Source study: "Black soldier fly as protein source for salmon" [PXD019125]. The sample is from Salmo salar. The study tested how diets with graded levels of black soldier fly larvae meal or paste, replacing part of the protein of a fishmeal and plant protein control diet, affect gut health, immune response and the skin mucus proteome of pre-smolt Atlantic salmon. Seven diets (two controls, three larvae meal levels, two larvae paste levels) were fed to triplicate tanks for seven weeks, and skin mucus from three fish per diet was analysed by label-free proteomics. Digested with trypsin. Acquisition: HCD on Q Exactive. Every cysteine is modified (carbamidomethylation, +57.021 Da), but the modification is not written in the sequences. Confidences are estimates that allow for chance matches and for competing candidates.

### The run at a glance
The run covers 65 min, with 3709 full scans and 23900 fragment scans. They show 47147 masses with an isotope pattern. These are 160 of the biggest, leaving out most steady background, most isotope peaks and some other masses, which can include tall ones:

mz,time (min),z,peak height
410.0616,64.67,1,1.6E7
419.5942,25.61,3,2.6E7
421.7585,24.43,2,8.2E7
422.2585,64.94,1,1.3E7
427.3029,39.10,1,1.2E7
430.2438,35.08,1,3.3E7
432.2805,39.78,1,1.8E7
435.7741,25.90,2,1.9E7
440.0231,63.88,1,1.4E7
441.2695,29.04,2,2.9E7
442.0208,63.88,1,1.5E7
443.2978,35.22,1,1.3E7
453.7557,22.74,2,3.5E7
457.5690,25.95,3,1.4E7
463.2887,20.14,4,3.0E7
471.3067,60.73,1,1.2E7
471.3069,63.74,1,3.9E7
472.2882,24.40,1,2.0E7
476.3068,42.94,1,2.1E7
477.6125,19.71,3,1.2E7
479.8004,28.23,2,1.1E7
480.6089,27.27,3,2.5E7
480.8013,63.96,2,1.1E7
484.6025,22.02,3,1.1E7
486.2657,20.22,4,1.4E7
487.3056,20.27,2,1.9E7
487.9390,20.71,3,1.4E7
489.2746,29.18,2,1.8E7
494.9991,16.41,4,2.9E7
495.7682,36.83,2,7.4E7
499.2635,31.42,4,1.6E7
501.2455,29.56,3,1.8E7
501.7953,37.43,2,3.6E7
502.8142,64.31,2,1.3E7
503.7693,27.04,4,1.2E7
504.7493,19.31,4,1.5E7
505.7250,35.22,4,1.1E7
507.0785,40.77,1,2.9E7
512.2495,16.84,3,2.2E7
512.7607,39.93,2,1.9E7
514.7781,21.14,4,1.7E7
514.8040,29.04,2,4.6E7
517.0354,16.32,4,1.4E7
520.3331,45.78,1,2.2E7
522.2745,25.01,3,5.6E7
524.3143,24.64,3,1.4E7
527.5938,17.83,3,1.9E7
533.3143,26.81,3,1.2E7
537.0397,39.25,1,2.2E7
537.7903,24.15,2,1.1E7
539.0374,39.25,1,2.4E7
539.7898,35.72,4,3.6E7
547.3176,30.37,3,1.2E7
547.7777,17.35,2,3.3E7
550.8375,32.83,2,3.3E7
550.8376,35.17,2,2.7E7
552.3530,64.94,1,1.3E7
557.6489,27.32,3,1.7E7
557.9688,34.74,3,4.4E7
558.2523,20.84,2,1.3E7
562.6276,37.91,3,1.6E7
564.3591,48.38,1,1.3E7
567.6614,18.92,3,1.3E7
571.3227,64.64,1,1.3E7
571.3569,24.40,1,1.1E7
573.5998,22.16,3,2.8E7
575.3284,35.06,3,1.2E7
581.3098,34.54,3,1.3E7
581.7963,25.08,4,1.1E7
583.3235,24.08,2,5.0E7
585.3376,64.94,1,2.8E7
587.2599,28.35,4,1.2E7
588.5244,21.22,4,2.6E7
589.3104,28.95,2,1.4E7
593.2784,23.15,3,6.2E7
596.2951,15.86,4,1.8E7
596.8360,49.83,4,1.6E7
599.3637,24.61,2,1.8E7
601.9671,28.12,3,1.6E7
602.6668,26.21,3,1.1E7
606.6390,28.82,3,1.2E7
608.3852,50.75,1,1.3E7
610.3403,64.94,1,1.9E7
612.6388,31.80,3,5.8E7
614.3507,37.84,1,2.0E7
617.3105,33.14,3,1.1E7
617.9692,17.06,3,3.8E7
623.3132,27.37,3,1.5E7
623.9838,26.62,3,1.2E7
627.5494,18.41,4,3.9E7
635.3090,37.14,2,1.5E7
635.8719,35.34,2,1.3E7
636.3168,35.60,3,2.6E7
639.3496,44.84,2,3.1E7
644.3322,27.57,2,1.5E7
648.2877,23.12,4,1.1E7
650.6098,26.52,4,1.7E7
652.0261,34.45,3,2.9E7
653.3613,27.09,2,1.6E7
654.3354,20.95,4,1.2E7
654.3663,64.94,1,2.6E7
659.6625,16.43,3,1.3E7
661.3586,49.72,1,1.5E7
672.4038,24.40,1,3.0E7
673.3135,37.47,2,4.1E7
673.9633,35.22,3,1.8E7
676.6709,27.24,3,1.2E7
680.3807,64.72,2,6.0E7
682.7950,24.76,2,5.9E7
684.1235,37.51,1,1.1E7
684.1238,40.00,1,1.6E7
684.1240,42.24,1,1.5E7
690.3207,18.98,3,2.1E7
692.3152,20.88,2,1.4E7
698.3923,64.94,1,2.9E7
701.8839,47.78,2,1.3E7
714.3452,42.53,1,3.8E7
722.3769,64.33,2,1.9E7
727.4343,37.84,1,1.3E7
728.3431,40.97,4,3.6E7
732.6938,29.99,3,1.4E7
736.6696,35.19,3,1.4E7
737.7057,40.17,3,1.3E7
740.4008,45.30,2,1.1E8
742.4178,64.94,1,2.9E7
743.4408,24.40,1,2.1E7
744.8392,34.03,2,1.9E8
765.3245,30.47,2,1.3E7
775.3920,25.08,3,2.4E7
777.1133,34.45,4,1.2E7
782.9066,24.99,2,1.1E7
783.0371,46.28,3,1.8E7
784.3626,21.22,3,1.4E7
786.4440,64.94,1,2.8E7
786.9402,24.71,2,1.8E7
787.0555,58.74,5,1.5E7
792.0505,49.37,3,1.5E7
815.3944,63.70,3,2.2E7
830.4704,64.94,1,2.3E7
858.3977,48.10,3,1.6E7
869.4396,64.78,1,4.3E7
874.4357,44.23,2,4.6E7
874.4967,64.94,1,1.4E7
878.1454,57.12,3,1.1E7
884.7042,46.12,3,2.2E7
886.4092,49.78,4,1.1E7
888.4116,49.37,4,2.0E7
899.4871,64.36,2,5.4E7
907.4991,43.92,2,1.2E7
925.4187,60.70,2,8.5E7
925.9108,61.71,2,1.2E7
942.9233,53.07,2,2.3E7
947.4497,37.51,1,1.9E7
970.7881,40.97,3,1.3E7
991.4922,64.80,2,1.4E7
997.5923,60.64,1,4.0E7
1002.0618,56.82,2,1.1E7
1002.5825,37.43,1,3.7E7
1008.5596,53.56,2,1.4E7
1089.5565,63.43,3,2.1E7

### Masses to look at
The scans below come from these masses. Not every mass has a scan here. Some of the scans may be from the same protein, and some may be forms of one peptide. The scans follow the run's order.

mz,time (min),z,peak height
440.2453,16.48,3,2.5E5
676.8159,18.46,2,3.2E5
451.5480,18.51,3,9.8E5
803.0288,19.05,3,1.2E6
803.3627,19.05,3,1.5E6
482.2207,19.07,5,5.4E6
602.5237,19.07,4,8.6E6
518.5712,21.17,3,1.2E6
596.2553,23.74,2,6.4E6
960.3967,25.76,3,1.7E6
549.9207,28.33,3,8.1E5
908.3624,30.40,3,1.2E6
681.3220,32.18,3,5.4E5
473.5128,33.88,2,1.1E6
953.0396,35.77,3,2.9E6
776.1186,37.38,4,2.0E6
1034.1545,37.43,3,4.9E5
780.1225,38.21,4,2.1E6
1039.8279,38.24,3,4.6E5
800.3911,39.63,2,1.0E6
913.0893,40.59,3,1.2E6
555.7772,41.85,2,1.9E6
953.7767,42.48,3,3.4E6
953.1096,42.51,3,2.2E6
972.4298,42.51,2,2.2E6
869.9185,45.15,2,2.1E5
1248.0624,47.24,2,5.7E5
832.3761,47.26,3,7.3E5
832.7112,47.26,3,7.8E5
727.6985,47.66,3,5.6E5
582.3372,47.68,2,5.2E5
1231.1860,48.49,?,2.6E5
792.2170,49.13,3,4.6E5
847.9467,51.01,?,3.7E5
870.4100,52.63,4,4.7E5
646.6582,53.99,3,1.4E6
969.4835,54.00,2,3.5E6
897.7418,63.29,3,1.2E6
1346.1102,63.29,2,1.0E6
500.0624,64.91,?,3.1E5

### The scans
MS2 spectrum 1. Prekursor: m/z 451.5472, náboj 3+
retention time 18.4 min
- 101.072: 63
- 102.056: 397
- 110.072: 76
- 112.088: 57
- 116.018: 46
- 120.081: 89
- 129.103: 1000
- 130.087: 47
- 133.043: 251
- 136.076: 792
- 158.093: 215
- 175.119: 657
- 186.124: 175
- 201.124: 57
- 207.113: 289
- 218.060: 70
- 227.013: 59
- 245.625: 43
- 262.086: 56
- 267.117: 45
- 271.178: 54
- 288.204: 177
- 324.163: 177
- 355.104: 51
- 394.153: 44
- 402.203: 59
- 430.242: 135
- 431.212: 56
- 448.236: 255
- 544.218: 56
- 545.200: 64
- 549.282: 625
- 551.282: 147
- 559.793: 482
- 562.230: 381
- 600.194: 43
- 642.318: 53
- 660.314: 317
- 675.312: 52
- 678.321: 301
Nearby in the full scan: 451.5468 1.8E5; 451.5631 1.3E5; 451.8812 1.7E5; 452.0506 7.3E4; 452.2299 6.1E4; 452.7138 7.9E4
Peptide: CGKTDIETCLR
Confidence: 0.99
From: LOW QUALITY PROTEIN: mucin-2 (LOC106592222, A0ABM3CDV4)
Ion assignments: {"y1": 175.12, "y4": 549.28, "imm E": 102.06, "b5": 562.23, "y5-H2O": 660.31, "y5": 678.32, "y3": 448.24, "a1": 133.04, "y1-NH3": 158.09, "y2": 288.20, "internal GK": 186.12, "b2": 218.06, "b5-NH3": 545.20, "internal GKTD": 402.20, "imm R-NH3": 112.09, "internal TC": 262.09, "y3-NH3": 431.21, "b5-H2O": 544.22, "y2-NH3": 271.18, "b6": 675.31}

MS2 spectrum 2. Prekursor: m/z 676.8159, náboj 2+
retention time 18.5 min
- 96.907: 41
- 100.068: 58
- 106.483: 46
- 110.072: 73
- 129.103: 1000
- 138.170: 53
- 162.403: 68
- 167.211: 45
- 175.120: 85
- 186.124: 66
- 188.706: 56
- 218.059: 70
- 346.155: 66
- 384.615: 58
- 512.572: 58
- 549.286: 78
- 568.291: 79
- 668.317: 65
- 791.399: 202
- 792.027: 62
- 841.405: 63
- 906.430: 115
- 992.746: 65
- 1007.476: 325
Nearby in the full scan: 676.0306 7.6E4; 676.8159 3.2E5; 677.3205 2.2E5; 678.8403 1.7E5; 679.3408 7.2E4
Same neutral mass as scan 1, at another charge and at about the same time. The peaks in common include scan 1's b2, y1 and y4.
Peptide: CGKTDIETCLR
Confidence: 0.99
From: LOW QUALITY PROTEIN: mucin-2 (LOC106592222, A0ABM3CDV4)
Ion assignments: {"y8": 1007.48, "y6": 791.40, "y7": 906.43, "y1": 175.12, "y9++": 568.29, "y4": 549.29, "b2": 218.06, "b3": 346.16, "prec-NH3++": 668.32}

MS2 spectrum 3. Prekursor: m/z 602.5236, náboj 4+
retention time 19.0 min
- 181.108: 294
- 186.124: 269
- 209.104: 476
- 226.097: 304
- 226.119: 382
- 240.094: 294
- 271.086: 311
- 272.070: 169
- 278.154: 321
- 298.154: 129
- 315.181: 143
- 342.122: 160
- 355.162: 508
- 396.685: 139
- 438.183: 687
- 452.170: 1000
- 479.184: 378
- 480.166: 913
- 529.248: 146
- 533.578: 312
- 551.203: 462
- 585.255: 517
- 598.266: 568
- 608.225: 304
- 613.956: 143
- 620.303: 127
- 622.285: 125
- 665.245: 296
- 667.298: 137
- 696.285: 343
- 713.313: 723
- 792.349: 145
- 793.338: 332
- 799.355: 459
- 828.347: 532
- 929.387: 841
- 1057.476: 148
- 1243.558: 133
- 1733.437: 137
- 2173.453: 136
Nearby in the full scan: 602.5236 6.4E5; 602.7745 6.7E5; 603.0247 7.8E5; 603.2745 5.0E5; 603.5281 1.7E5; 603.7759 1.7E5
Peptide: QCAHAGGKPQEWKTDQFCMK
Confidence: 0.99
From: LOW QUALITY PROTEIN: mucin-2 (LOC106592222, A0ABM3CDV4)
Ion assignments: {"b4-NH3": 480.17, "y7": 929.39, "y5": 713.31, "y3": 438.18, "prec-NH3++++": 598.27, "y6": 828.35, "y4": 585.26, "internal PQE": 355.16, "internal AH": 209.10, "b5-NH3": 551.20, "y12++": 799.36, "internal PQ": 226.12, "b4-H2O": 479.18, "y5-NH3": 696.29, "b8-NH3": 793.34, "y2": 278.15, "b2-H2O": 271.09, "b6-NH3": 608.23, "b7-NH3": 665.25, "b4-H2O++": 240.09, "internal AH-CO": 181.11, "internal GK": 186.12, "b2-NH3": 272.07, "b3-H2O": 342.12, "y8": 1057.48, "y8++": 529.25, "b8-H2O": 792.35, "internal WK": 315.18, "y15+++": 613.96, "b8-H2O++": 396.69, "b12-NH3++": 667.30, "y9": 1243.56, "y9++": 622.29}

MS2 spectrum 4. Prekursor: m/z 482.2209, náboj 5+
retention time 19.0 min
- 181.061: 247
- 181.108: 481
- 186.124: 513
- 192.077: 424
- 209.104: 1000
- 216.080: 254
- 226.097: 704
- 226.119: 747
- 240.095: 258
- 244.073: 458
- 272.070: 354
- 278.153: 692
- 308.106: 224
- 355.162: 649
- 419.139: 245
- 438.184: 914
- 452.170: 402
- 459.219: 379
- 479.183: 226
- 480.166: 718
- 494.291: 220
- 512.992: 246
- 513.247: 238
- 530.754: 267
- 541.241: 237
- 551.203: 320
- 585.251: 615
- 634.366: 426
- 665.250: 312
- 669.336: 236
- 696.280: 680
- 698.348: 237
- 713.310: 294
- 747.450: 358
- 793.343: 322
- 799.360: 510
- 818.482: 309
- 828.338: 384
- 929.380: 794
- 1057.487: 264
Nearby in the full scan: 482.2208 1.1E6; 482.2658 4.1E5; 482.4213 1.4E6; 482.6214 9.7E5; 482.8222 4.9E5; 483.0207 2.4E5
The same neutral mass as scan 3, in a different charge state and at about the same time. Recurring here: that scan's y2, y3, y4, y5, y6, y7, y8 and y12++.
Peptide: QCAHAGGKPQEWKTDQFCMK
Confidence: 0.90
From: LOW QUALITY PROTEIN: mucin-2 (LOC106592222, A0ABM3CDV4)
Ion assignments: {"internal AH": 209.10, "y3": 438.18, "y7": 929.38, "internal PQ": 226.12, "b4-NH3": 480.17, "y2": 278.15, "y5-NH3": 696.28, "internal PQE": 355.16, "y4": 585.25, "internal GK": 186.12, "y12++": 799.36, "internal AH-CO": 181.11, "y6": 828.34, "b2-NH3": 272.07, "b8-NH3": 793.34, "b5-NH3": 551.20, "b7-NH3": 665.25, "y5": 713.31, "y8": 1057.49, "b4-H2O++": 240.10, "internal PQEW": 541.24, "internal PQEWK": 669.34, "b4-H2O": 479.18, "internal FC": 308.11}

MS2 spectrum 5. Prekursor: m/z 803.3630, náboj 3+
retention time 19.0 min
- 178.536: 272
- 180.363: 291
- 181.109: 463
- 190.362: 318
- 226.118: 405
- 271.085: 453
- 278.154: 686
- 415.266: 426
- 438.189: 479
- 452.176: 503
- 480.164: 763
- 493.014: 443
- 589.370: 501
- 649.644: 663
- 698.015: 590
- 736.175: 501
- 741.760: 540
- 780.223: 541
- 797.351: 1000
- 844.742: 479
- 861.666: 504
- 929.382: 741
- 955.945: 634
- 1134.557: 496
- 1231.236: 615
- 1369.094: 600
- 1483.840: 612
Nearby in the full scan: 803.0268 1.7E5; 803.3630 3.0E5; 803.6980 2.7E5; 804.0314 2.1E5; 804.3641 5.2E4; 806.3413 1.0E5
Peptide: QCAHAGGKPQEWKTDQFCMK isolated at M+1
Confidence: 0.60
From: LOW QUALITY PROTEIN: mucin-2 (LOC106592222, A0ABM3CDV4), if the peptide is right
Ion assignments: {"prec-NH3+++": 797.35, "b4-NH3": 480.16, "y7": 929.38, "y2": 278.15, "y16++": 955.95, "y3": 438.19, "b2-H2O": 271.09}

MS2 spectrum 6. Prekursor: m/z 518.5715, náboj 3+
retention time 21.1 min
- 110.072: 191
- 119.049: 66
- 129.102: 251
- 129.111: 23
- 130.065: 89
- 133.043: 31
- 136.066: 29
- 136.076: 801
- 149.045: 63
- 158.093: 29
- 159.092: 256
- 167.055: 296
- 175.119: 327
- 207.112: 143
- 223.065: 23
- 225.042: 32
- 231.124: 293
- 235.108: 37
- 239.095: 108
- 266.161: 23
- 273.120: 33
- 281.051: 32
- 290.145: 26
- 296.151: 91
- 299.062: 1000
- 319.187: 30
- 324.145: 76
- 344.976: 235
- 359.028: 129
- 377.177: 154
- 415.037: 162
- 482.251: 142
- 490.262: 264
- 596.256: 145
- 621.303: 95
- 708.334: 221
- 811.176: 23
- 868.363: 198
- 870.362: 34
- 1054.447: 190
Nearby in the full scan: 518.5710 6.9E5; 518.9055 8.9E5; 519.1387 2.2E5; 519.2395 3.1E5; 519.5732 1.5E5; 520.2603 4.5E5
Peptide: YAKHWCSMLSDR
Confidence: 0.99
From: LOW QUALITY PROTEIN: mucin-2 (LOC106592222, A0ABM3CDV4)
Ion assignments: {"imm Y": 136.08, "y1": 175.12, "y4": 490.26, "imm W": 159.09, "y6": 708.33, "y7": 868.36, "imm H": 110.07, "y8": 1054.45, "y3": 377.18, "y9++": 596.26, "a2": 207.11, "b4-H2O": 482.25, "y5": 621.30, "internal HW-CO": 296.15, "internal HW": 324.15, "b2": 235.11, "y2-NH3": 273.12, "imm C(cam)": 133.04, "y1-NH3": 158.09, "y2": 290.15, "internal KH": 266.16}

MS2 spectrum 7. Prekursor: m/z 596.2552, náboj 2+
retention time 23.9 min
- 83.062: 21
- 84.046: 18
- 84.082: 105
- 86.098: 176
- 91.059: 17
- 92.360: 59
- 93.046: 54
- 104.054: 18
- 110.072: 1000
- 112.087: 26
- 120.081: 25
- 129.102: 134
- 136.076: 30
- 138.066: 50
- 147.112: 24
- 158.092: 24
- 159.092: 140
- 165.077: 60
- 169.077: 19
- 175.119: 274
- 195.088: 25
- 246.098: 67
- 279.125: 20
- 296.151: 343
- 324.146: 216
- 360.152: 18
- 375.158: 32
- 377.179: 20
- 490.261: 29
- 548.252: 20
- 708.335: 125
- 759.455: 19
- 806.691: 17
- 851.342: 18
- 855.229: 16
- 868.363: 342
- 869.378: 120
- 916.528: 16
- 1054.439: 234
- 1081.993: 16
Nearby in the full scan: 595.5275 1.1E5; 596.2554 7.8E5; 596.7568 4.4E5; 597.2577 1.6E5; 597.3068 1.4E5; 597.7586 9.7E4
Relative to scan 6, this peptide measures about 362.20 Da lighter. Recurring here: that scan's y1, y3, y4, y6, y7 and y8.
Peptide: HWCSMLSDR
Confidence: 0.99
From: LOW QUALITY PROTEIN: mucin-2 (LOC106592222, A0ABM3CDV4)
Ion assignments: {"imm H": 110.07, "a2": 296.15, "y7": 868.36, "y1": 175.12, "y8": 1054.44, "b2": 324.15, "imm L/I": 86.10, "imm W": 159.09, "y6": 708.34, "y4": 490.26, "imm R-NH3": 112.09, "y1-NH3": 158.09, "y3": 377.18, "y7-NH3": 851.34, "y3-NH3": 360.15, "imm M": 104.05}

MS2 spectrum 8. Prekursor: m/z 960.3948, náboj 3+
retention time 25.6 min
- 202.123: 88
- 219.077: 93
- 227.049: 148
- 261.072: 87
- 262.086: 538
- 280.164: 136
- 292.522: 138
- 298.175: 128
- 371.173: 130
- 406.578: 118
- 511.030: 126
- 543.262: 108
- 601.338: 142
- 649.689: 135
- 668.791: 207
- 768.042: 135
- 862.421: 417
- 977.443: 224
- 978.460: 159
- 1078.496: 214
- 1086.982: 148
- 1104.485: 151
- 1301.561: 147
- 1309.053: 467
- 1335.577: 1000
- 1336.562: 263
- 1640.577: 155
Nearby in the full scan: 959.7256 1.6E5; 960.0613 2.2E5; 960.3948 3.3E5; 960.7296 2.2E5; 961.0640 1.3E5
Peptide: TCPLSMQYQECGSPCTDTCSNPKR isolated at M+2
Confidence: 0.55
Other contenders: TCPLSMQYQ(deam)ECGSPCTDTCSNPKR isolated at M+1 - 0.20; TCPLSMQ(deam)YQECGSPCTDTCSNPKR isolated at M+1 - 0.15
The 1 Da shift has two readings: isotope or deamidation.
From: LOW QUALITY PROTEIN: mucin-2 (LOC106592222, A0ABM3CDV4)
Ion assignments (best match): {"y11": 1335.58, "b2": 262.09, "y7": 862.42, "y8": 977.44, "y9": 1078.50, "y5": 601.34, "internal PLS-H2O": 280.16, "internal CPL": 371.17, "internal PLS": 298.18}

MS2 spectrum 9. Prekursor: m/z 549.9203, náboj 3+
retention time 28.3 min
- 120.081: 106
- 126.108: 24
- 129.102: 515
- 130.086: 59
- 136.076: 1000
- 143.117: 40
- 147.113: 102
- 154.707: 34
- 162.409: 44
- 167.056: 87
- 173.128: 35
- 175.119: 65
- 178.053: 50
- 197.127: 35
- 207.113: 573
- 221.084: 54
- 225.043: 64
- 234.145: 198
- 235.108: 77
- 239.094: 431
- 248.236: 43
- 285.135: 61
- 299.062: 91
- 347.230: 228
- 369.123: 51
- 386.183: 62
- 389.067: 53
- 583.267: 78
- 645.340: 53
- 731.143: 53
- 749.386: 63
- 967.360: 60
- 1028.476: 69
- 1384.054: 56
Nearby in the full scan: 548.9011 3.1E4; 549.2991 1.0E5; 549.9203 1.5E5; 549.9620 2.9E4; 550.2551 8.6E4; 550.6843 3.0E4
Peptide: AYTFHGDCSYVLSK
Confidence: 0.90
From: LOW QUALITY PROTEIN: mucin-2 (LOC106592222, A0ABM3CDV4)
Ion assignments: {"imm Y": 136.08, "a2": 207.11, "y1-H2O": 129.10, "y3": 347.23, "y2": 234.15, "imm F": 120.08, "y1": 147.11, "y10++": 583.27, "b2": 235.11, "y9": 1028.48, "internal TFH": 386.18, "internal FH": 285.14, "y1-NH3": 130.09}

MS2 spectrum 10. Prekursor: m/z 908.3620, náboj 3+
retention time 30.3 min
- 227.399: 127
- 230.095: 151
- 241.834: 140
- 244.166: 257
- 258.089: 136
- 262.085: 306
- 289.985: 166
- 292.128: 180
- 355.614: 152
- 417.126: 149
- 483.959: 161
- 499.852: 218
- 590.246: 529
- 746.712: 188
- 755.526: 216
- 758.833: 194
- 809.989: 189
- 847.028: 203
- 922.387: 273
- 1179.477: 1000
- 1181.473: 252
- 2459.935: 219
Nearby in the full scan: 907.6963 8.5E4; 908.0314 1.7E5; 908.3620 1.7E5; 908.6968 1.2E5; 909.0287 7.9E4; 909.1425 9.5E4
Peptide: TCPLSMQYQECGSPCTDTCSNPK isolated at M+2
Confidence: 0.60
From: LOW QUALITY PROTEIN: mucin-2 (LOC106592222, A0ABM3CDV4), if the peptide is right
Ion assignments: {"y10": 1179.48, "y10++": 590.25, "b2": 262.09, "y8": 922.39, "y2": 244.17, "b21-H2O": 2459.94, "internal QY": 292.13, "internal CP-CO": 230.10, "internal CP": 258.09}

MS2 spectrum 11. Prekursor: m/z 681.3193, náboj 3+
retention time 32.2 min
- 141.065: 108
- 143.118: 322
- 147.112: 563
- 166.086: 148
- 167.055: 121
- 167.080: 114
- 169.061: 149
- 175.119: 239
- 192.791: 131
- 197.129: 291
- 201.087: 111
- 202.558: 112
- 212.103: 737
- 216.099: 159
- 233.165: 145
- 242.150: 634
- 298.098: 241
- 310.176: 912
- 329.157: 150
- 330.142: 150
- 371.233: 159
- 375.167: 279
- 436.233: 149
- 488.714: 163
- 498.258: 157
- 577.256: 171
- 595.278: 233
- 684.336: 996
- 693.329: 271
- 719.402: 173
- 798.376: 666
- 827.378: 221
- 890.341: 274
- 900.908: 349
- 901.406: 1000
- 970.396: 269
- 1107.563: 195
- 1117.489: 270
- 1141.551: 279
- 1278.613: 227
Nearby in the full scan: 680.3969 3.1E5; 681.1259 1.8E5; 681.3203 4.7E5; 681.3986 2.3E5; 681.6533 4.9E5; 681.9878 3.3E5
Peptide: AGIFSQCHTEINPNYYK
Confidence: 0.99
From: LOW QUALITY PROTEIN: mucin-2 (LOC106592222, A0ABM3CDV4)
Ion assignments: {"b8": 901.41, "y5": 684.34, "y2": 310.18, "internal NP": 212.10, "y6": 798.38, "b3": 242.15, "y1": 147.11, "y14++": 900.91, "internal PNY": 375.17, "y9": 1141.55, "internal CH": 298.10, "y10": 1278.61, "y13++": 827.38, "internal SQ": 216.10}

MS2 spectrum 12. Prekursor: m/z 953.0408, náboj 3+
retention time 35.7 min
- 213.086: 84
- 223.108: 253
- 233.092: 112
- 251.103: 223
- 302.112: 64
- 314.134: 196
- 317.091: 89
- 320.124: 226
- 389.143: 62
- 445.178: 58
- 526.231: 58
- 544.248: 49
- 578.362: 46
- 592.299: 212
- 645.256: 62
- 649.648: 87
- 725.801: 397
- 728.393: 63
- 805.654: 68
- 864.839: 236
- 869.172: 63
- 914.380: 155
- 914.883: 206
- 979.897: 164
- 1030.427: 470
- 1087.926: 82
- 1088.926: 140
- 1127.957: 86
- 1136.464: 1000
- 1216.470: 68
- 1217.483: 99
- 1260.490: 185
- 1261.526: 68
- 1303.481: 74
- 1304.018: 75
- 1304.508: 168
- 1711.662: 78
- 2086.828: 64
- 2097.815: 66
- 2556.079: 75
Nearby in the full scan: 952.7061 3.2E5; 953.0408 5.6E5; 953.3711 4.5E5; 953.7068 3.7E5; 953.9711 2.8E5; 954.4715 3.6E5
Peptide: YSSSCPDTMVYDYTMTSCDRTCR isolated at M+1
Confidence: 0.90
From: LOW QUALITY PROTEIN: mucin-2 (LOC106592222, A0ABM3CDV4)
Ion assignments: {"y18++": 1136.46, "y16++": 1030.43, "y11++": 725.80, "a2": 223.11, "y13++": 864.84, "b3-H2O": 320.12, "b2": 251.10, "y4": 592.30, "y14++ isotope": 914.88, "internal PDT": 314.13, "y15++": 979.90, "y14++": 914.38, "b2-H2O": 233.09, "y18-NH3++": 1127.96, "internal PD": 213.09, "y17++": 1087.93, "y13-NH3": 1711.66, "y19++": 1216.47, "internal PDTM": 445.18, "internal PDTMV": 544.25}

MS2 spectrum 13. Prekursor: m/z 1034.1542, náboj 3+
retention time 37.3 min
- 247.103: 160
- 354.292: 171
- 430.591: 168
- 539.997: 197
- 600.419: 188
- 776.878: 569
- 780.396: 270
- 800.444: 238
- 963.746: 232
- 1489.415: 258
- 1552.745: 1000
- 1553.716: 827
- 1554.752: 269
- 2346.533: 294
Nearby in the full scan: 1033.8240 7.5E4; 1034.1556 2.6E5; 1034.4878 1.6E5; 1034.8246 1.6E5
Peptide: NKASCPDVAQSFEIPCSLSVENERYAK isolated at M+1
Confidence: 0.55
From: LOW QUALITY PROTEIN: mucin-2 (LOC106592222, A0ABM3CDV4), if the peptide is right
Ion assignments: {"y13": 1552.75, "y13++": 776.88, "y6": 780.40}

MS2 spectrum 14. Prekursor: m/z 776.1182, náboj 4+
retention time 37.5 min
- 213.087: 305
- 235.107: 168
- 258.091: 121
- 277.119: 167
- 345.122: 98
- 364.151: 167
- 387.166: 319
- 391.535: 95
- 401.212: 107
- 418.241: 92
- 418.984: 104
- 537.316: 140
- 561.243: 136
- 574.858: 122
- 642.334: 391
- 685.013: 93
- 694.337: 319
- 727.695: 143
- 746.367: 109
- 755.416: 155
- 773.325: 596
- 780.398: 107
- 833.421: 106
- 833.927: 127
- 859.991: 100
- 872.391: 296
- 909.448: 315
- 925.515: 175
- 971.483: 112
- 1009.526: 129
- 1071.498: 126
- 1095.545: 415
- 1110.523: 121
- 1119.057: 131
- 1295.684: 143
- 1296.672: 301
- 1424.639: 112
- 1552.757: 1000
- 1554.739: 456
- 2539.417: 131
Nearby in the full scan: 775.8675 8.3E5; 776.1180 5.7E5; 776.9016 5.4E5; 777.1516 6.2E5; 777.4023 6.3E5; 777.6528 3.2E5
Peptide: NKASCPDVAQSFEIPCSLSVENERYAK isolated at M+2
Confidence: 0.99
From: LOW QUALITY PROTEIN: mucin-2 (LOC106592222, A0ABM3CDV4)
Ion assignments: {"y13": 1552.76, "b7": 773.33, "y9": 1095.55, "b7++": 387.17, "y7": 909.45, "internal PD": 213.09, "b8": 872.39, "internal SF": 235.11, "internal FE": 277.12, "internal SFE": 364.15, "y11": 1295.68, "y4": 537.32, "b5": 561.24, "y14++ isotope": 833.93, "b10": 1071.50, "internal CP": 258.09, "y16++": 971.48, "y6": 780.40, "b4": 401.21, "y14++": 833.42, "internal SCP": 345.12}

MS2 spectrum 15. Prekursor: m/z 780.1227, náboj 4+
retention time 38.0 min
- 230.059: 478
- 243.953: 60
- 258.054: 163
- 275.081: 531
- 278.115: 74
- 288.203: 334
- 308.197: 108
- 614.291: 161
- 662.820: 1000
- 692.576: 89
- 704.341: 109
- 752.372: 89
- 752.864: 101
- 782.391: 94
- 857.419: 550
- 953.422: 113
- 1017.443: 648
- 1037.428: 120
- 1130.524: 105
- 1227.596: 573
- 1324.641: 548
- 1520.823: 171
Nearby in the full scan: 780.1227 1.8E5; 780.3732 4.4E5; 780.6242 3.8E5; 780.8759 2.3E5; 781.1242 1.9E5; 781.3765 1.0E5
Peptide: CNPSVGLICHNKDQGIPPICYNYEIR
Confidence: 0.90
From: a variant or close relative of LOW QUALITY PROTEIN: mucin-2 (LOC106592222, A0ABM3CDV4)
Ion assignments: {"y10++": 662.82, "y7": 1017.44, "y9": 1227.60, "y6": 857.42, "y10": 1324.64, "b2": 275.08, "y2": 288.20, "b2-NH3": 258.05, "y9++": 614.29, "internal IPP": 308.20, "y8": 1130.52, "internal YN": 278.12}

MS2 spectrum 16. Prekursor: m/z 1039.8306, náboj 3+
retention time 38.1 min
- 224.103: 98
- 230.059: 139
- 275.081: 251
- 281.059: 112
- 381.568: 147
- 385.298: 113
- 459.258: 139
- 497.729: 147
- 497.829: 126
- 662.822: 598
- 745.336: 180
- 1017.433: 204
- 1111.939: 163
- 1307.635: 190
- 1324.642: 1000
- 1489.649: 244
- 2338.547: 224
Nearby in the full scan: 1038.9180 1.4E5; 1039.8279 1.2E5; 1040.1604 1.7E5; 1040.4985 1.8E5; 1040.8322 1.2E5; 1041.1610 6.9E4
Same neutral mass as scan 15, in a different charge state and at about the same time. Shared peaks include scan 15's b2, y7, y10 and y10++.
Peptide: CNPSVGLICHNKDQGIPPICYNYEIR
Confidence: 0.60
From: a variant or close relative of LOW QUALITY PROTEIN: mucin-2 (LOC106592222, A0ABM3CDV4), if the peptide is right
Ion assignments: {"y10": 1324.64, "y10++": 662.82, "b2": 275.08, "y7": 1017.43, "internal PPICYN": 745.34}

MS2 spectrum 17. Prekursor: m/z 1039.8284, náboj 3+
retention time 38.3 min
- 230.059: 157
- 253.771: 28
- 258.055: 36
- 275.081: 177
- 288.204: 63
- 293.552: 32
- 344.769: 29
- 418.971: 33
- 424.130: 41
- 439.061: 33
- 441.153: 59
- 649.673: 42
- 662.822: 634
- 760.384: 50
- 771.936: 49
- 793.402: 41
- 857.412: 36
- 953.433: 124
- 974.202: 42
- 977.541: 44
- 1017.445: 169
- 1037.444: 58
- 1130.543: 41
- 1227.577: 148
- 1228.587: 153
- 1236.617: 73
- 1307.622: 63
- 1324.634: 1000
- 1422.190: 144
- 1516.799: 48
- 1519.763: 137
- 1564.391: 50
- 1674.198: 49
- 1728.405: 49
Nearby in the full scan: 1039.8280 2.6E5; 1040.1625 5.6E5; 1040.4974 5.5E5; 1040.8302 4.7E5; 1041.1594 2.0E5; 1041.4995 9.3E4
The same neutral mass as scan 15, in a different charge state and at about the same time. Recurring here: that scan's b2, y2, y6, y7, y8, y9, y10 and y10++.
Peptide: CNPSVGLICHNKDQGIPPICYNYEIR
Confidence: 0.90
From: a variant or close relative of LOW QUALITY PROTEIN: mucin-2 (LOC106592222, A0ABM3CDV4)
Ion assignments: {"y10": 1324.63, "y10++": 662.82, "b2": 275.08, "y7": 1017.45, "y9 isotope": 1228.59, "y9": 1227.58, "y24++": 1422.19, "y2": 288.20, "y10-NH3": 1307.62, "b4-H2O": 441.15, "y8": 1130.54, "y6": 857.41, "b2-NH3": 258.06}

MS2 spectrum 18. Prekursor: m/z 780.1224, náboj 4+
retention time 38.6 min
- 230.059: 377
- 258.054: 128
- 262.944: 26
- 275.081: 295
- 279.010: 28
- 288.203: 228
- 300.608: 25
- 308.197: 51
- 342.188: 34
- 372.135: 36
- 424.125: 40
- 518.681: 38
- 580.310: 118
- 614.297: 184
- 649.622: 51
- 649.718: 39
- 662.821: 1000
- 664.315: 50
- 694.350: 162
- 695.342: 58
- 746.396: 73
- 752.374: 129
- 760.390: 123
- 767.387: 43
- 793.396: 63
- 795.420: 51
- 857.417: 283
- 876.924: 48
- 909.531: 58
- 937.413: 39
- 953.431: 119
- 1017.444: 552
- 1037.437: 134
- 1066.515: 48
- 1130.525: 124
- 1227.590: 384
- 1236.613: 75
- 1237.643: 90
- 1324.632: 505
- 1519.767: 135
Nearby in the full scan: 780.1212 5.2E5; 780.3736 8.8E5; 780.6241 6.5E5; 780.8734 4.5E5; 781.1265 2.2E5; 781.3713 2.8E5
The same precursor as scan 15. Recurring here: that scan's y2, y6, y7, y8, y9, y9++, y10 and y10++.
Peptide: CNPSVGLICHNKDQGIPPICYNYEIR
Confidence: 0.90
From: a variant or close relative of LOW QUALITY PROTEIN: mucin-2 (LOC106592222, A0ABM3CDV4)
Ion assignments: {"y10++": 662.82, "y7": 1017.44, "y10": 1324.63, "y9": 1227.59, "b2": 275.08, "y6": 857.42, "y2": 288.20, "y9++": 614.30, "y5": 694.35, "b2-NH3": 258.05, "y8": 1130.53, "y4": 580.31, "internal IPP": 308.20, "b3": 372.14}

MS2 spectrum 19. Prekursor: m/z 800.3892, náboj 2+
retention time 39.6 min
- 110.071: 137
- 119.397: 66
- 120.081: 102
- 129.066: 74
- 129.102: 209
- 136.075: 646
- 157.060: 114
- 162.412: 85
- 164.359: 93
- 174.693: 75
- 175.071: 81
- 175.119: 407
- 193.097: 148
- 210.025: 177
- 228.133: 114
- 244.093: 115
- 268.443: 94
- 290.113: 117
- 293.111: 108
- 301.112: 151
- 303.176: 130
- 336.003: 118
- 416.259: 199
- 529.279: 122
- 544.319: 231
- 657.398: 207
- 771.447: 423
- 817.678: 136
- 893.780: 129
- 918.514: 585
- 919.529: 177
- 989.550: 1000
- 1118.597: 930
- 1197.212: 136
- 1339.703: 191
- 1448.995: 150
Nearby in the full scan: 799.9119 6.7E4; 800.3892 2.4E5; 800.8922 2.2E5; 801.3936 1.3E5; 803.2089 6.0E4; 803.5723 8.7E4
Peptide: SSSGYEAFNIQLQR
Confidence: 0.99
From: LOW QUALITY PROTEIN: mucin-2 (LOC106592222, A0ABM3CDV4)
Ion assignments: {"y8": 989.55, "y9": 1118.60, "imm Y": 136.08, "y7": 918.51, "y6": 771.45, "y1": 175.12, "y4": 544.32, "y5": 657.40, "y3": 416.26, "b4-H2O": 301.11, "y2": 303.18, "b3-H2O": 244.09, "internal NI": 228.13, "b2-H2O": 157.06, "internal YE": 293.11, "imm F": 120.08, "b2": 175.07}

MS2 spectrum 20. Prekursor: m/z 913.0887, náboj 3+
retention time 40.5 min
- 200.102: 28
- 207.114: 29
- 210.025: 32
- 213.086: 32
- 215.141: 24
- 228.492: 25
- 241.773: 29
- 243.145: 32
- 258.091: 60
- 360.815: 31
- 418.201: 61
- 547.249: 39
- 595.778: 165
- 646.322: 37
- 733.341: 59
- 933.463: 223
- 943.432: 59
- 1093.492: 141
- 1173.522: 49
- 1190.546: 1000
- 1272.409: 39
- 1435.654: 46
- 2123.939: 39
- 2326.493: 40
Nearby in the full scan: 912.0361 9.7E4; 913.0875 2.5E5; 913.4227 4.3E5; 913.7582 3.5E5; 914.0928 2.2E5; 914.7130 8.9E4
Peptide: NKASCPDVAQSFEIPCSLSVENER
Confidence: 0.90
From: LOW QUALITY PROTEIN: mucin-2 (LOC106592222, A0ABM3CDV4)
Ion assignments: {"y10": 1190.55, "y8": 933.46, "y10++": 595.78, "y9": 1093.49, "y3": 418.20, "internal CP": 258.09, "y6": 733.34, "b9": 943.43, "y10-NH3": 1173.52, "y4": 547.25, "y5": 646.32, "internal PD": 213.09, "b2": 243.15, "internal AQ": 200.10}

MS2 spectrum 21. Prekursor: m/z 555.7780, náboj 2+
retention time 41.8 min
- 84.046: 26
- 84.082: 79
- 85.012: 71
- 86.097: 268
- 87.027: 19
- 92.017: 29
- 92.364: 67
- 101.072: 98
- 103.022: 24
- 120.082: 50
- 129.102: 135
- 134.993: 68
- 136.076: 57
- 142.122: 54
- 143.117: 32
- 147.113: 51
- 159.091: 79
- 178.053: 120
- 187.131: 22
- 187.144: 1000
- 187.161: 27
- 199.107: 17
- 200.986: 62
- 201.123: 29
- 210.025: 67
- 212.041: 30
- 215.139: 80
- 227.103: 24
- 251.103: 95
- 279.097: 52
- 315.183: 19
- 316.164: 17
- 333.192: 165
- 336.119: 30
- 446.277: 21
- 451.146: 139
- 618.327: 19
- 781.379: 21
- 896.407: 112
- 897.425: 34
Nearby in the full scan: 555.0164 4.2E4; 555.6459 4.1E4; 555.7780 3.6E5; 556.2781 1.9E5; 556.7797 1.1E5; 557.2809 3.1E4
Peptide: TIDYGDIWK
Confidence: 0.99
From: LOW QUALITY PROTEIN: mucin-2 (LOC106592222, A0ABM3CDV4)
Ion assignments: {"a2": 187.14, "imm L/I": 86.10, "y2": 333.19, "internal DYGD": 451.15, "y1-H2O": 129.10, "y7": 896.41, "internal DY-CO": 251.10, "b2": 215.14, "imm W": 159.09, "imm K-NH3": 84.08, "imm Y": 136.08, "internal DY": 279.10, "y1": 147.11, "internal DYG": 336.12, "y6": 781.38, "y3": 446.28, "y2-H2O": 315.18, "y5": 618.33, "y2-NH3": 316.16}

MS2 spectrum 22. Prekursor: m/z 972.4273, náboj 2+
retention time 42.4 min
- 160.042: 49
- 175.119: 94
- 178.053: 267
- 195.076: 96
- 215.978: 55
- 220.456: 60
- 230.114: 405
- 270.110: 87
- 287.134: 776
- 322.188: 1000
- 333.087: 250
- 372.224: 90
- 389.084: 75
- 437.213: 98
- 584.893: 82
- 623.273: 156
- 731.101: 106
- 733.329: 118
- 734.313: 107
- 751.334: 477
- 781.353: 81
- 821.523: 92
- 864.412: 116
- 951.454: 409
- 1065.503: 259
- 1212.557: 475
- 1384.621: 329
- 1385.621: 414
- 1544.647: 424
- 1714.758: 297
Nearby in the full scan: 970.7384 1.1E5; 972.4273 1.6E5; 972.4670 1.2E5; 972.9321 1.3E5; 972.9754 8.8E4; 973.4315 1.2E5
Peptide: TQGLCGDFNSIQADDFR
Confidence: 0.99
From: LOW QUALITY PROTEIN: mucin-2 (LOC106592222, A0ABM3CDV4)
Ion assignments: {"y2": 322.19, "b3": 287.13, "y6": 751.33, "y10": 1212.56, "y13": 1544.65, "y12 isotope": 1385.62, "y8": 951.45, "b2": 230.11, "y12": 1384.62, "y15": 1714.76, "y9": 1065.50, "internal CGD": 333.09, "y5": 623.27, "y6-H2O": 733.33, "y7": 864.41, "y6-NH3": 734.31, "y3": 437.21, "y1": 175.12, "b3-NH3": 270.11}

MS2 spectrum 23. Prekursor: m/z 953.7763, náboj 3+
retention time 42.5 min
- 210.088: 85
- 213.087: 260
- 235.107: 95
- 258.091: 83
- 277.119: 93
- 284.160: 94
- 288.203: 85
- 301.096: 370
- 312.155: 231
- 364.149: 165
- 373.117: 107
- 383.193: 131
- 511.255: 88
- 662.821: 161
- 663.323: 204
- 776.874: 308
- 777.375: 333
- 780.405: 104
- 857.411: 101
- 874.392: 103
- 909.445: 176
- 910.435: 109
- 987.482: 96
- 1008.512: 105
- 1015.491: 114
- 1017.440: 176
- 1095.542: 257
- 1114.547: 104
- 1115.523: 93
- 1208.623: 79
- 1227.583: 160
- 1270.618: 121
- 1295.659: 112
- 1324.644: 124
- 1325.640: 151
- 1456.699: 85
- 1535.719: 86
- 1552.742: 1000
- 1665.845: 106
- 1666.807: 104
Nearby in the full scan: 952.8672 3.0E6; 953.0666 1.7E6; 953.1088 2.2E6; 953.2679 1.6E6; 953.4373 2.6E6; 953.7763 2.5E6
Peptide: ASCPDVAQSFEIPCSLSVENERYAK isolated at M+2
Confidence: 0.90
From: LOW QUALITY PROTEIN: mucin-2 (LOC106592222, A0ABM3CDV4)
Ion assignments: {"y13": 1552.74, "b3-H2O": 301.10, "y13++ isotope": 777.38, "y13++": 776.87, "internal PD": 213.09, "y9": 1095.54, "internal PDV": 312.16, "y7": 909.45, "internal SFE": 364.15, "internal PDVA": 383.19, "y11": 1295.66, "internal CPD": 373.12, "y8": 1008.51, "y6": 780.41, "y19++": 1114.55, "internal SF": 235.11, "internal FE": 277.12, "internal PDVAQ": 511.26, "y13-NH3": 1535.72, "internal CP": 258.09, "y10": 1208.62}

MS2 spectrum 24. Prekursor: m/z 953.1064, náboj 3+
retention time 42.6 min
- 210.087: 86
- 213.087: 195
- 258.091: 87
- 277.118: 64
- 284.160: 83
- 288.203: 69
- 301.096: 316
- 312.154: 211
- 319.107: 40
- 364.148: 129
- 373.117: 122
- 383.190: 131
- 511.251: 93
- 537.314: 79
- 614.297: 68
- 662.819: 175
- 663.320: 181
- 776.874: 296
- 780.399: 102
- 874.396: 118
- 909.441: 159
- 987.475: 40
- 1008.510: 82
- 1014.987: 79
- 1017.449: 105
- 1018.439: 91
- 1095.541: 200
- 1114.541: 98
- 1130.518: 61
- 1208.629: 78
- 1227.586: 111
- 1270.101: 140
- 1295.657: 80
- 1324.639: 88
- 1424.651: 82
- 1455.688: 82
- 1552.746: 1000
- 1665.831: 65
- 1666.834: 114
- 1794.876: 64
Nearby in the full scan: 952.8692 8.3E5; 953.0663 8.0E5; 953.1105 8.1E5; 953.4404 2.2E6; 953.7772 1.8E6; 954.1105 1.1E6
Peptide: ASCPDVAQSFEIPCSLSVENERYAK
Confidence: 0.99
From: LOW QUALITY PROTEIN: mucin-2 (LOC106592222, A0ABM3CDV4)
Ion assignments: {"y13": 1552.75, "b3-H2O": 301.10, "y13++": 776.87, "internal PDV": 312.15, "y9": 1095.54, "internal PD": 213.09, "y7": 909.44, "y22++": 1270.10, "internal PDVA": 383.19, "internal SFE": 364.15, "internal CPD": 373.12, "y14 isotope": 1666.83, "y6": 780.40, "y19++": 1114.54, "internal PDVAQ": 511.25, "internal CP": 258.09, "y8": 1008.51, "y12": 1455.69, "y11": 1295.66, "y4": 537.31, "y17++": 1014.99, "y10": 1208.63, "y14": 1665.83, "y15": 1794.88, "internal FE": 277.12, "b3": 319.11}

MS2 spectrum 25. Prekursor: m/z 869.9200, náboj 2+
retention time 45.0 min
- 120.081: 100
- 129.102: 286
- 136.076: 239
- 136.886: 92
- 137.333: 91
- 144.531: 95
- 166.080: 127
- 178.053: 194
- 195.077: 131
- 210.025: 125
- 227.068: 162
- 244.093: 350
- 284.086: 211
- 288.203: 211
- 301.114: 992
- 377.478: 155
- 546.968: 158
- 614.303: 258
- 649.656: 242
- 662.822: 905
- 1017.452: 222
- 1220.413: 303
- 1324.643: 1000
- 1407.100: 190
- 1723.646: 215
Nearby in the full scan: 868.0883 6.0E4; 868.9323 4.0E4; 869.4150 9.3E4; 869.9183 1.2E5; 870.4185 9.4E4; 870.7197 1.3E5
Peptide: DQGIPPICYNYEIR isolated at M+1
Confidence: 0.90
From: a variant or close relative of LOW QUALITY PROTEIN: mucin-2 (LOC106592222, A0ABM3CDV4)
Ion assignments: {"y10": 1324.64, "b3": 301.11, "y10++": 662.82, "b2": 244.09, "y9++": 614.30, "imm Y": 136.08, "y7": 1017.45, "b3-NH3": 284.09, "y2": 288.20, "b2-NH3": 227.07}

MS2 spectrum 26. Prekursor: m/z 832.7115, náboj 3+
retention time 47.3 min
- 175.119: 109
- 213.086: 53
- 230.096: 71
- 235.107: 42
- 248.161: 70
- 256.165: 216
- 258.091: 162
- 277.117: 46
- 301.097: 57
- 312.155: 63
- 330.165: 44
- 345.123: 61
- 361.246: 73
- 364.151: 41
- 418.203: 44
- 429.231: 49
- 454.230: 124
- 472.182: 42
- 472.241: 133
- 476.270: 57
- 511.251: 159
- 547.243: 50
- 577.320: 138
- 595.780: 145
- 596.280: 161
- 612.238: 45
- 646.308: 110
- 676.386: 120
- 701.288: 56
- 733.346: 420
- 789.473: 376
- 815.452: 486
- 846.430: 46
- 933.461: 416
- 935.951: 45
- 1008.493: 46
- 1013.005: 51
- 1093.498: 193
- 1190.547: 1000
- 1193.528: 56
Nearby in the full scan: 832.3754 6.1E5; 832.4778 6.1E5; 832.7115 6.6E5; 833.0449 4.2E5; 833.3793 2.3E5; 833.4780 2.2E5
Peptide: ASCPDVAQSFEIPCSLSVENER isolated at M+1
Confidence: 0.90
From: LOW QUALITY PROTEIN: mucin-2 (LOC106592222, A0ABM3CDV4)
Ion assignments: {"y10": 1190.55, "y6": 733.35, "y8": 933.46, "y9": 1093.50, "internal CP": 258.09, "y10++ isotope": 596.28, "internal PDVAQ": 511.25, "y10++": 595.78, "y5": 646.31, "y1": 175.12, "internal CP-CO": 230.10, "internal PDV": 312.16, "internal SCP": 345.12, "b3-H2O": 301.10, "b7": 701.29, "internal PD": 213.09, "y4": 547.24, "internal LSVE": 429.23, "internal FE": 277.12, "y7": 846.43, "b6-H2O": 612.24, "y3": 418.20, "internal SF": 235.11, "internal CPDV": 472.18, "internal SFE": 364.15}

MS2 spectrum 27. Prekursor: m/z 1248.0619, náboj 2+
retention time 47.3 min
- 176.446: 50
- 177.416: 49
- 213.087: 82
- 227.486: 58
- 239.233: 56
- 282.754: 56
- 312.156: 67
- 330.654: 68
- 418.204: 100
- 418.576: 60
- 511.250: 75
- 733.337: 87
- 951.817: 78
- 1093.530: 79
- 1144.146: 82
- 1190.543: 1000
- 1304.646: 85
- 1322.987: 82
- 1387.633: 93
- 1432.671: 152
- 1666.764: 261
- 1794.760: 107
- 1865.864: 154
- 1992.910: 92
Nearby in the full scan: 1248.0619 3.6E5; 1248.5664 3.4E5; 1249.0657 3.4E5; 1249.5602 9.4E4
Relative to scan 24, this peptide measures about 362.19 Da lighter. Moved by the same mass: scan 24's y6 to 418.20 (y3 here), y13 to 1190.54 (y10 here), y15 to 1432.67 (y12 here).
Peptide: ASCPDVAQSFEIPCSLSVENER
Confidence: 0.90
From: LOW QUALITY PROTEIN: mucin-2 (LOC106592222, A0ABM3CDV4)
Ion assignments: {"y10": 1190.54, "y14": 1666.76, "y16": 1865.86, "y12": 1432.67, "y3": 418.20, "internal PD": 213.09, "internal PDVAQ": 511.25, "internal PDV": 312.16}

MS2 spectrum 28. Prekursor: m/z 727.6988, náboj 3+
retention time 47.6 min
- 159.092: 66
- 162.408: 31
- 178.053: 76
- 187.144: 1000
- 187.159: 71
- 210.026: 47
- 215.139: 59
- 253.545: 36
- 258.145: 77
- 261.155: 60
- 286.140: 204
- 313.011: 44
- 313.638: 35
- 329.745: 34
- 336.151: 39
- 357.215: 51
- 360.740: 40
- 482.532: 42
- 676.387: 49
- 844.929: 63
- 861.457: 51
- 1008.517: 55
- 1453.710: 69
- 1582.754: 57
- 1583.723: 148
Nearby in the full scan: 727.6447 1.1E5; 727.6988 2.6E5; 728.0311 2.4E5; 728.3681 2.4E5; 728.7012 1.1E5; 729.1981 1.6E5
Peptide: TIN(deam)GLVEGTAESFANTWKNK
Confidence: 0.85
From: LOW QUALITY PROTEIN: mucin-2 (LOC106592222, A0ABM3CDV4)
Ion assignments: {"a2": 187.14, "internal IN(deam)G": 286.14, "y13": 1453.71, "imm W": 159.09, "y2": 261.16, "b2": 215.14, "y14": 1582.75, "y8": 1008.52, "y7": 861.46, "y5": 676.39}

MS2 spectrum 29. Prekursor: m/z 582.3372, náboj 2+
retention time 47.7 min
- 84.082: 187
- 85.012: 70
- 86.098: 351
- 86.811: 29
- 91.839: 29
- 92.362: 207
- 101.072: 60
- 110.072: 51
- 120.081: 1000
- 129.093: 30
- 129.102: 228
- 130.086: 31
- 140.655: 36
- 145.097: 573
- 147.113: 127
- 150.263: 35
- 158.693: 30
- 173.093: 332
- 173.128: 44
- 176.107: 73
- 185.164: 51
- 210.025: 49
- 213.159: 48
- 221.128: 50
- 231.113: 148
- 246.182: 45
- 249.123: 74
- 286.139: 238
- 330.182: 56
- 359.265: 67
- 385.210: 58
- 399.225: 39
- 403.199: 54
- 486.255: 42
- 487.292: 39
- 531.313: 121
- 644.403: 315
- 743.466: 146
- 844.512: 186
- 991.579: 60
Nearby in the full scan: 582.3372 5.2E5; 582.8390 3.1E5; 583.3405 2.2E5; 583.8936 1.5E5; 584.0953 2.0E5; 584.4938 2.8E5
Peptide: TAFTVLGDIVK
Confidence: 0.99
From: LOW QUALITY PROTEIN: mucin-2 (LOC106592222, A0ABM3CDV4)
Ion assignments: {"imm F": 120.08, "a2": 145.10, "imm L/I": 86.10, "b2": 173.09, "y6": 644.40, "internal LGD": 286.14, "y1-H2O": 129.10, "imm K-NH3": 84.08, "y8": 844.51, "internal FT-H2O": 231.11, "y7": 743.47, "y1": 147.11, "y5": 531.31, "internal FT": 249.12, "y3": 359.27, "y9": 991.58, "internal VLGD": 385.21, "b4-H2O": 403.20, "internal VL-CO": 185.16, "internal FT-CO": 221.13, "internal VL": 213.16, "y2": 246.18, "y9-H2O++": 487.29, "internal LGDI": 399.23, "y1-NH3": 130.09}

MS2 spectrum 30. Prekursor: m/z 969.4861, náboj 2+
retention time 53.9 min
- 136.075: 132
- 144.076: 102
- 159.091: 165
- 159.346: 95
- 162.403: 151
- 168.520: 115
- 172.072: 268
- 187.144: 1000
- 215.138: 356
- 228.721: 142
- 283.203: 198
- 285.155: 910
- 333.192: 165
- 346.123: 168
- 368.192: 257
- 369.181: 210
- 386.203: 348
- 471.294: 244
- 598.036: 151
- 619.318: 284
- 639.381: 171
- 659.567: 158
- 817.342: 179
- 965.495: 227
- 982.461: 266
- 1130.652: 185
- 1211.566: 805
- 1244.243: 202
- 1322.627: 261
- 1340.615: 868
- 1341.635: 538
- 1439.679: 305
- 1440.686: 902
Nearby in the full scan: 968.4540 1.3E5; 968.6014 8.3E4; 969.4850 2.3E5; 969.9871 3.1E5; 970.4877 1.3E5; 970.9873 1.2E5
Peptide: TINGLVEGTAESFANTWK
Confidence: 0.90
From: LOW QUALITY PROTEIN: mucin-2 (LOC106592222, A0ABM3CDV4)
Ion assignments: {"a2": 187.14, "internal ING": 285.16, "y12": 1340.62, "y11": 1211.57, "b2": 215.14, "b4": 386.20, "y13": 1439.68, "y5": 619.32, "internal NG": 172.07, "y8": 982.46, "b4-H2O": 368.19, "b4-NH3": 369.18, "y2": 333.19, "imm W": 159.09, "internal NG-CO": 144.08}

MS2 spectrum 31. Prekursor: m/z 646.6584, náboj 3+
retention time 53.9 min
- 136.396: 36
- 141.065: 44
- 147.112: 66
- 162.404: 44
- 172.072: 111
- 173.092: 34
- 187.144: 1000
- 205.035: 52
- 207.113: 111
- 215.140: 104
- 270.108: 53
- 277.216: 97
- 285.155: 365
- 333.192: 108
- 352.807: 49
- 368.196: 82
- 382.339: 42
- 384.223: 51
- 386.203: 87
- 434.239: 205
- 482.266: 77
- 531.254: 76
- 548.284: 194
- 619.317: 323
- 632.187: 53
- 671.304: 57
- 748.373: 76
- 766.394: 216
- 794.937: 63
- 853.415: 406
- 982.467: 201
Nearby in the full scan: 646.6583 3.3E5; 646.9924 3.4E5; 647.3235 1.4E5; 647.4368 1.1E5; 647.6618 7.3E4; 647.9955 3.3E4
The same neutral mass as scan 30, at another charge and at about the same time. Recurring here: that scan's b2, b4, y2, y5 and y8.
Peptide: TINGLVEGTAESFANTWK
Confidence: 0.99
From: LOW QUALITY PROTEIN: mucin-2 (LOC106592222, A0ABM3CDV4)
Ion assignments: {"a2": 187.14, "y7": 853.42, "internal ING": 285.16, "y5": 619.32, "y6": 766.39, "y3": 434.24, "y8": 982.47, "y4": 548.28, "internal NG": 172.07, "y2": 333.19, "b2": 215.14, "b4": 386.20, "b4-H2O": 368.20, "b5-NH3": 482.27, "y4-NH3": 531.25, "y6-H2O": 748.37, "y1": 147.11, "internal NGLV": 384.22, "internal TA": 173.09}

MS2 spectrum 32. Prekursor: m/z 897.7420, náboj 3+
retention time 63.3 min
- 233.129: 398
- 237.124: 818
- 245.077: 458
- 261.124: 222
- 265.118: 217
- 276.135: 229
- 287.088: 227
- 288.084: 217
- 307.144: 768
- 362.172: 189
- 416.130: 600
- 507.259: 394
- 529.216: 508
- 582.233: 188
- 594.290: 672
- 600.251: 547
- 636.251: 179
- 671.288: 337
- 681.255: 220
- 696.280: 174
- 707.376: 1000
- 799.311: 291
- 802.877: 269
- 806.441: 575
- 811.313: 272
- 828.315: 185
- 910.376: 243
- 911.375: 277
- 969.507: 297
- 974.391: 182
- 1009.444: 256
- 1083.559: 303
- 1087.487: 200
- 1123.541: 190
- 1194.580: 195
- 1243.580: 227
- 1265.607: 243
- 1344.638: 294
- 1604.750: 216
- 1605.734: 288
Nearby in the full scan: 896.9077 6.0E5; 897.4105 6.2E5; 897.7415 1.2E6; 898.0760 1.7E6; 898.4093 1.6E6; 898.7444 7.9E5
Peptide: TYDGDFFQLPYTCNYVLSSLCK
Confidence: 0.99
From: LOW QUALITY PROTEIN: mucin-2 (LOC106592222, A0ABM3CDV4)
Ion assignments: {"y6": 707.38, "a2": 237.12, "y2": 307.14, "y5": 594.29, "y7": 806.44, "internal PY-CO": 233.13, "y4": 507.26, "y9": 1083.56, "y8": 969.51, "y11": 1344.64, "internal PYTCNY": 799.31, "y13++": 802.88, "internal FQ": 276.14, "y10": 1243.58, "internal PY": 261.12, "b6-H2O": 681.26, "internal DGD": 288.08, "b2": 265.12, "y13": 1604.75, "b9": 1087.49, "internal PYT": 362.17, "b7-H2O": 828.32, "b8": 974.39}

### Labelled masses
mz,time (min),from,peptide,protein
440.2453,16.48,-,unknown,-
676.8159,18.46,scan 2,CGKTDIETCLR,LOW QUALITY PROTEIN: mucin-2 (A0ABM3CDV4)
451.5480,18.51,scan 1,CGKTDIETCLR,LOW QUALITY PROTEIN: mucin-2 (A0ABM3CDV4)
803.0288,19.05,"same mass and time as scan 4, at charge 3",QCAHAGGKPQEWKTDQFCMK,LOW QUALITY PROTEIN: mucin-2 (A0ABM3CDV4)
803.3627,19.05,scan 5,QCAHAGGKPQEWKTDQFCMK isolated at M+1 (uncertain),"LOW QUALITY PROTEIN: mucin-2 (A0ABM3CDV4), if the peptide is right"
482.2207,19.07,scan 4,QCAHAGGKPQEWKTDQFCMK,LOW QUALITY PROTEIN: mucin-2 (A0ABM3CDV4)
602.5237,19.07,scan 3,QCAHAGGKPQEWKTDQFCMK,LOW QUALITY PROTEIN: mucin-2 (A0ABM3CDV4)
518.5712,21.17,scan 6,YAKHWCSMLSDR,LOW QUALITY PROTEIN: mucin-2 (A0ABM3CDV4)
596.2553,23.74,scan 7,HWCSMLSDR,LOW QUALITY PROTEIN: mucin-2 (A0ABM3CDV4)
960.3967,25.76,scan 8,TCPLSMQYQECGSPCTDTCSNPKR isolated at M+2 (uncertain),LOW QUALITY PROTEIN: mucin-2 (A0ABM3CDV4)
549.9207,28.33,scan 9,AYTFHGDCSYVLSK,LOW QUALITY PROTEIN: mucin-2 (A0ABM3CDV4)
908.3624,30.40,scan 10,TCPLSMQYQECGSPCTDTCSNPK isolated at M+2 (uncertain),"LOW QUALITY PROTEIN: mucin-2 (A0ABM3CDV4), if the peptide is right"
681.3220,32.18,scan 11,AGIFSQCHTEINPNYYK,LOW QUALITY PROTEIN: mucin-2 (A0ABM3CDV4)
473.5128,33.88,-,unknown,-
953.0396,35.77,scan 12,YSSSCPDTMVYDYTMTSCDRTCR isolated at M+1,LOW QUALITY PROTEIN: mucin-2 (A0ABM3CDV4)
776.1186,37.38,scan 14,NKASCPDVAQSFEIPCSLSVENERYAK isolated at M+2,LOW QUALITY PROTEIN: mucin-2 (A0ABM3CDV4)
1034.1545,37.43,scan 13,NKASCPDVAQSFEIPCSLSVENERYAK isolated at M+1 (uncertain),"LOW QUALITY PROTEIN: mucin-2 (A0ABM3CDV4), if the peptide is right"
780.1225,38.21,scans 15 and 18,CNPSVGLICHNKDQGIPPICYNYEIR,a variant or close relative of LOW QUALITY PROTEIN: mucin-2 (A0ABM3CDV4)
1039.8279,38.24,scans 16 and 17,CNPSVGLICHNKDQGIPPICYNYEIR,a variant or close relative of LOW QUALITY PROTEIN: mucin-2 (A0ABM3CDV4)
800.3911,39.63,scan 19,SSSGYEAFNIQLQR,LOW QUALITY PROTEIN: mucin-2 (A0ABM3CDV4)
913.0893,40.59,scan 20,NKASCPDVAQSFEIPCSLSVENER,LOW QUALITY PROTEIN: mucin-2 (A0ABM3CDV4)
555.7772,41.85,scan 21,TIDYGDIWK,LOW QUALITY PROTEIN: mucin-2 (A0ABM3CDV4)
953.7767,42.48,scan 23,ASCPDVAQSFEIPCSLSVENERYAK isolated at M+2,LOW QUALITY PROTEIN: mucin-2 (A0ABM3CDV4)
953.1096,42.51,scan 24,ASCPDVAQSFEIPCSLSVENERYAK,LOW QUALITY PROTEIN: mucin-2 (A0ABM3CDV4)
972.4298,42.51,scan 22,TQGLCGDFNSIQADDFR,LOW QUALITY PROTEIN: mucin-2 (A0ABM3CDV4)
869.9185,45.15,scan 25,DQGIPPICYNYEIR isolated at M+1,a variant or close relative of LOW QUALITY PROTEIN: mucin-2 (A0ABM3CDV4)
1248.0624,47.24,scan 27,ASCPDVAQSFEIPCSLSVENER,LOW QUALITY PROTEIN: mucin-2 (A0ABM3CDV4)
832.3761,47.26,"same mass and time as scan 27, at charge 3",ASCPDVAQSFEIPCSLSVENER,LOW QUALITY PROTEIN: mucin-2 (A0ABM3CDV4)
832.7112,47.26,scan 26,ASCPDVAQSFEIPCSLSVENER isolated at M+1,LOW QUALITY PROTEIN: mucin-2 (A0ABM3CDV4)
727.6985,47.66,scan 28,TIN(deam)GLVEGTAESFANTWKNK,LOW QUALITY PROTEIN: mucin-2 (A0ABM3CDV4)
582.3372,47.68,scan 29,TAFTVLGDIVK,LOW QUALITY PROTEIN: mucin-2 (A0ABM3CDV4)
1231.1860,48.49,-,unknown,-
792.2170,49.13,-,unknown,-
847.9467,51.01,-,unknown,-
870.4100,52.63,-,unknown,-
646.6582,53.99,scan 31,TINGLVEGTAESFANTWK,LOW QUALITY PROTEIN: mucin-2 (A0ABM3CDV4)
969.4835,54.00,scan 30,TINGLVEGTAESFANTWK,LOW QUALITY PROTEIN: mucin-2 (A0ABM3CDV4)
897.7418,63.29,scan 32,TYDGDFFQLPYTCNYVLSSLCK,LOW QUALITY PROTEIN: mucin-2 (A0ABM3CDV4)
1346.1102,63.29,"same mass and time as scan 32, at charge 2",TYDGDFFQLPYTCNYVLSSLCK,LOW QUALITY PROTEIN: mucin-2 (A0ABM3CDV4)
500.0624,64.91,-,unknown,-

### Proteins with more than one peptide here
- Scans 1, 2, 3, 4, 6, 7, 8, 9, 11, 12, 14, 15, 17, 18, 19, 20, 21, 22, 23, 24, 25, 26, 27, 28, 29, 30, 31 and 32: 21 peptides of LOW QUALITY PROTEIN: mucin-2 (LOC106592222, A0ABM3CDV4) or of its close relatives. Scans 5, 10, 13 and 16 may belong here too.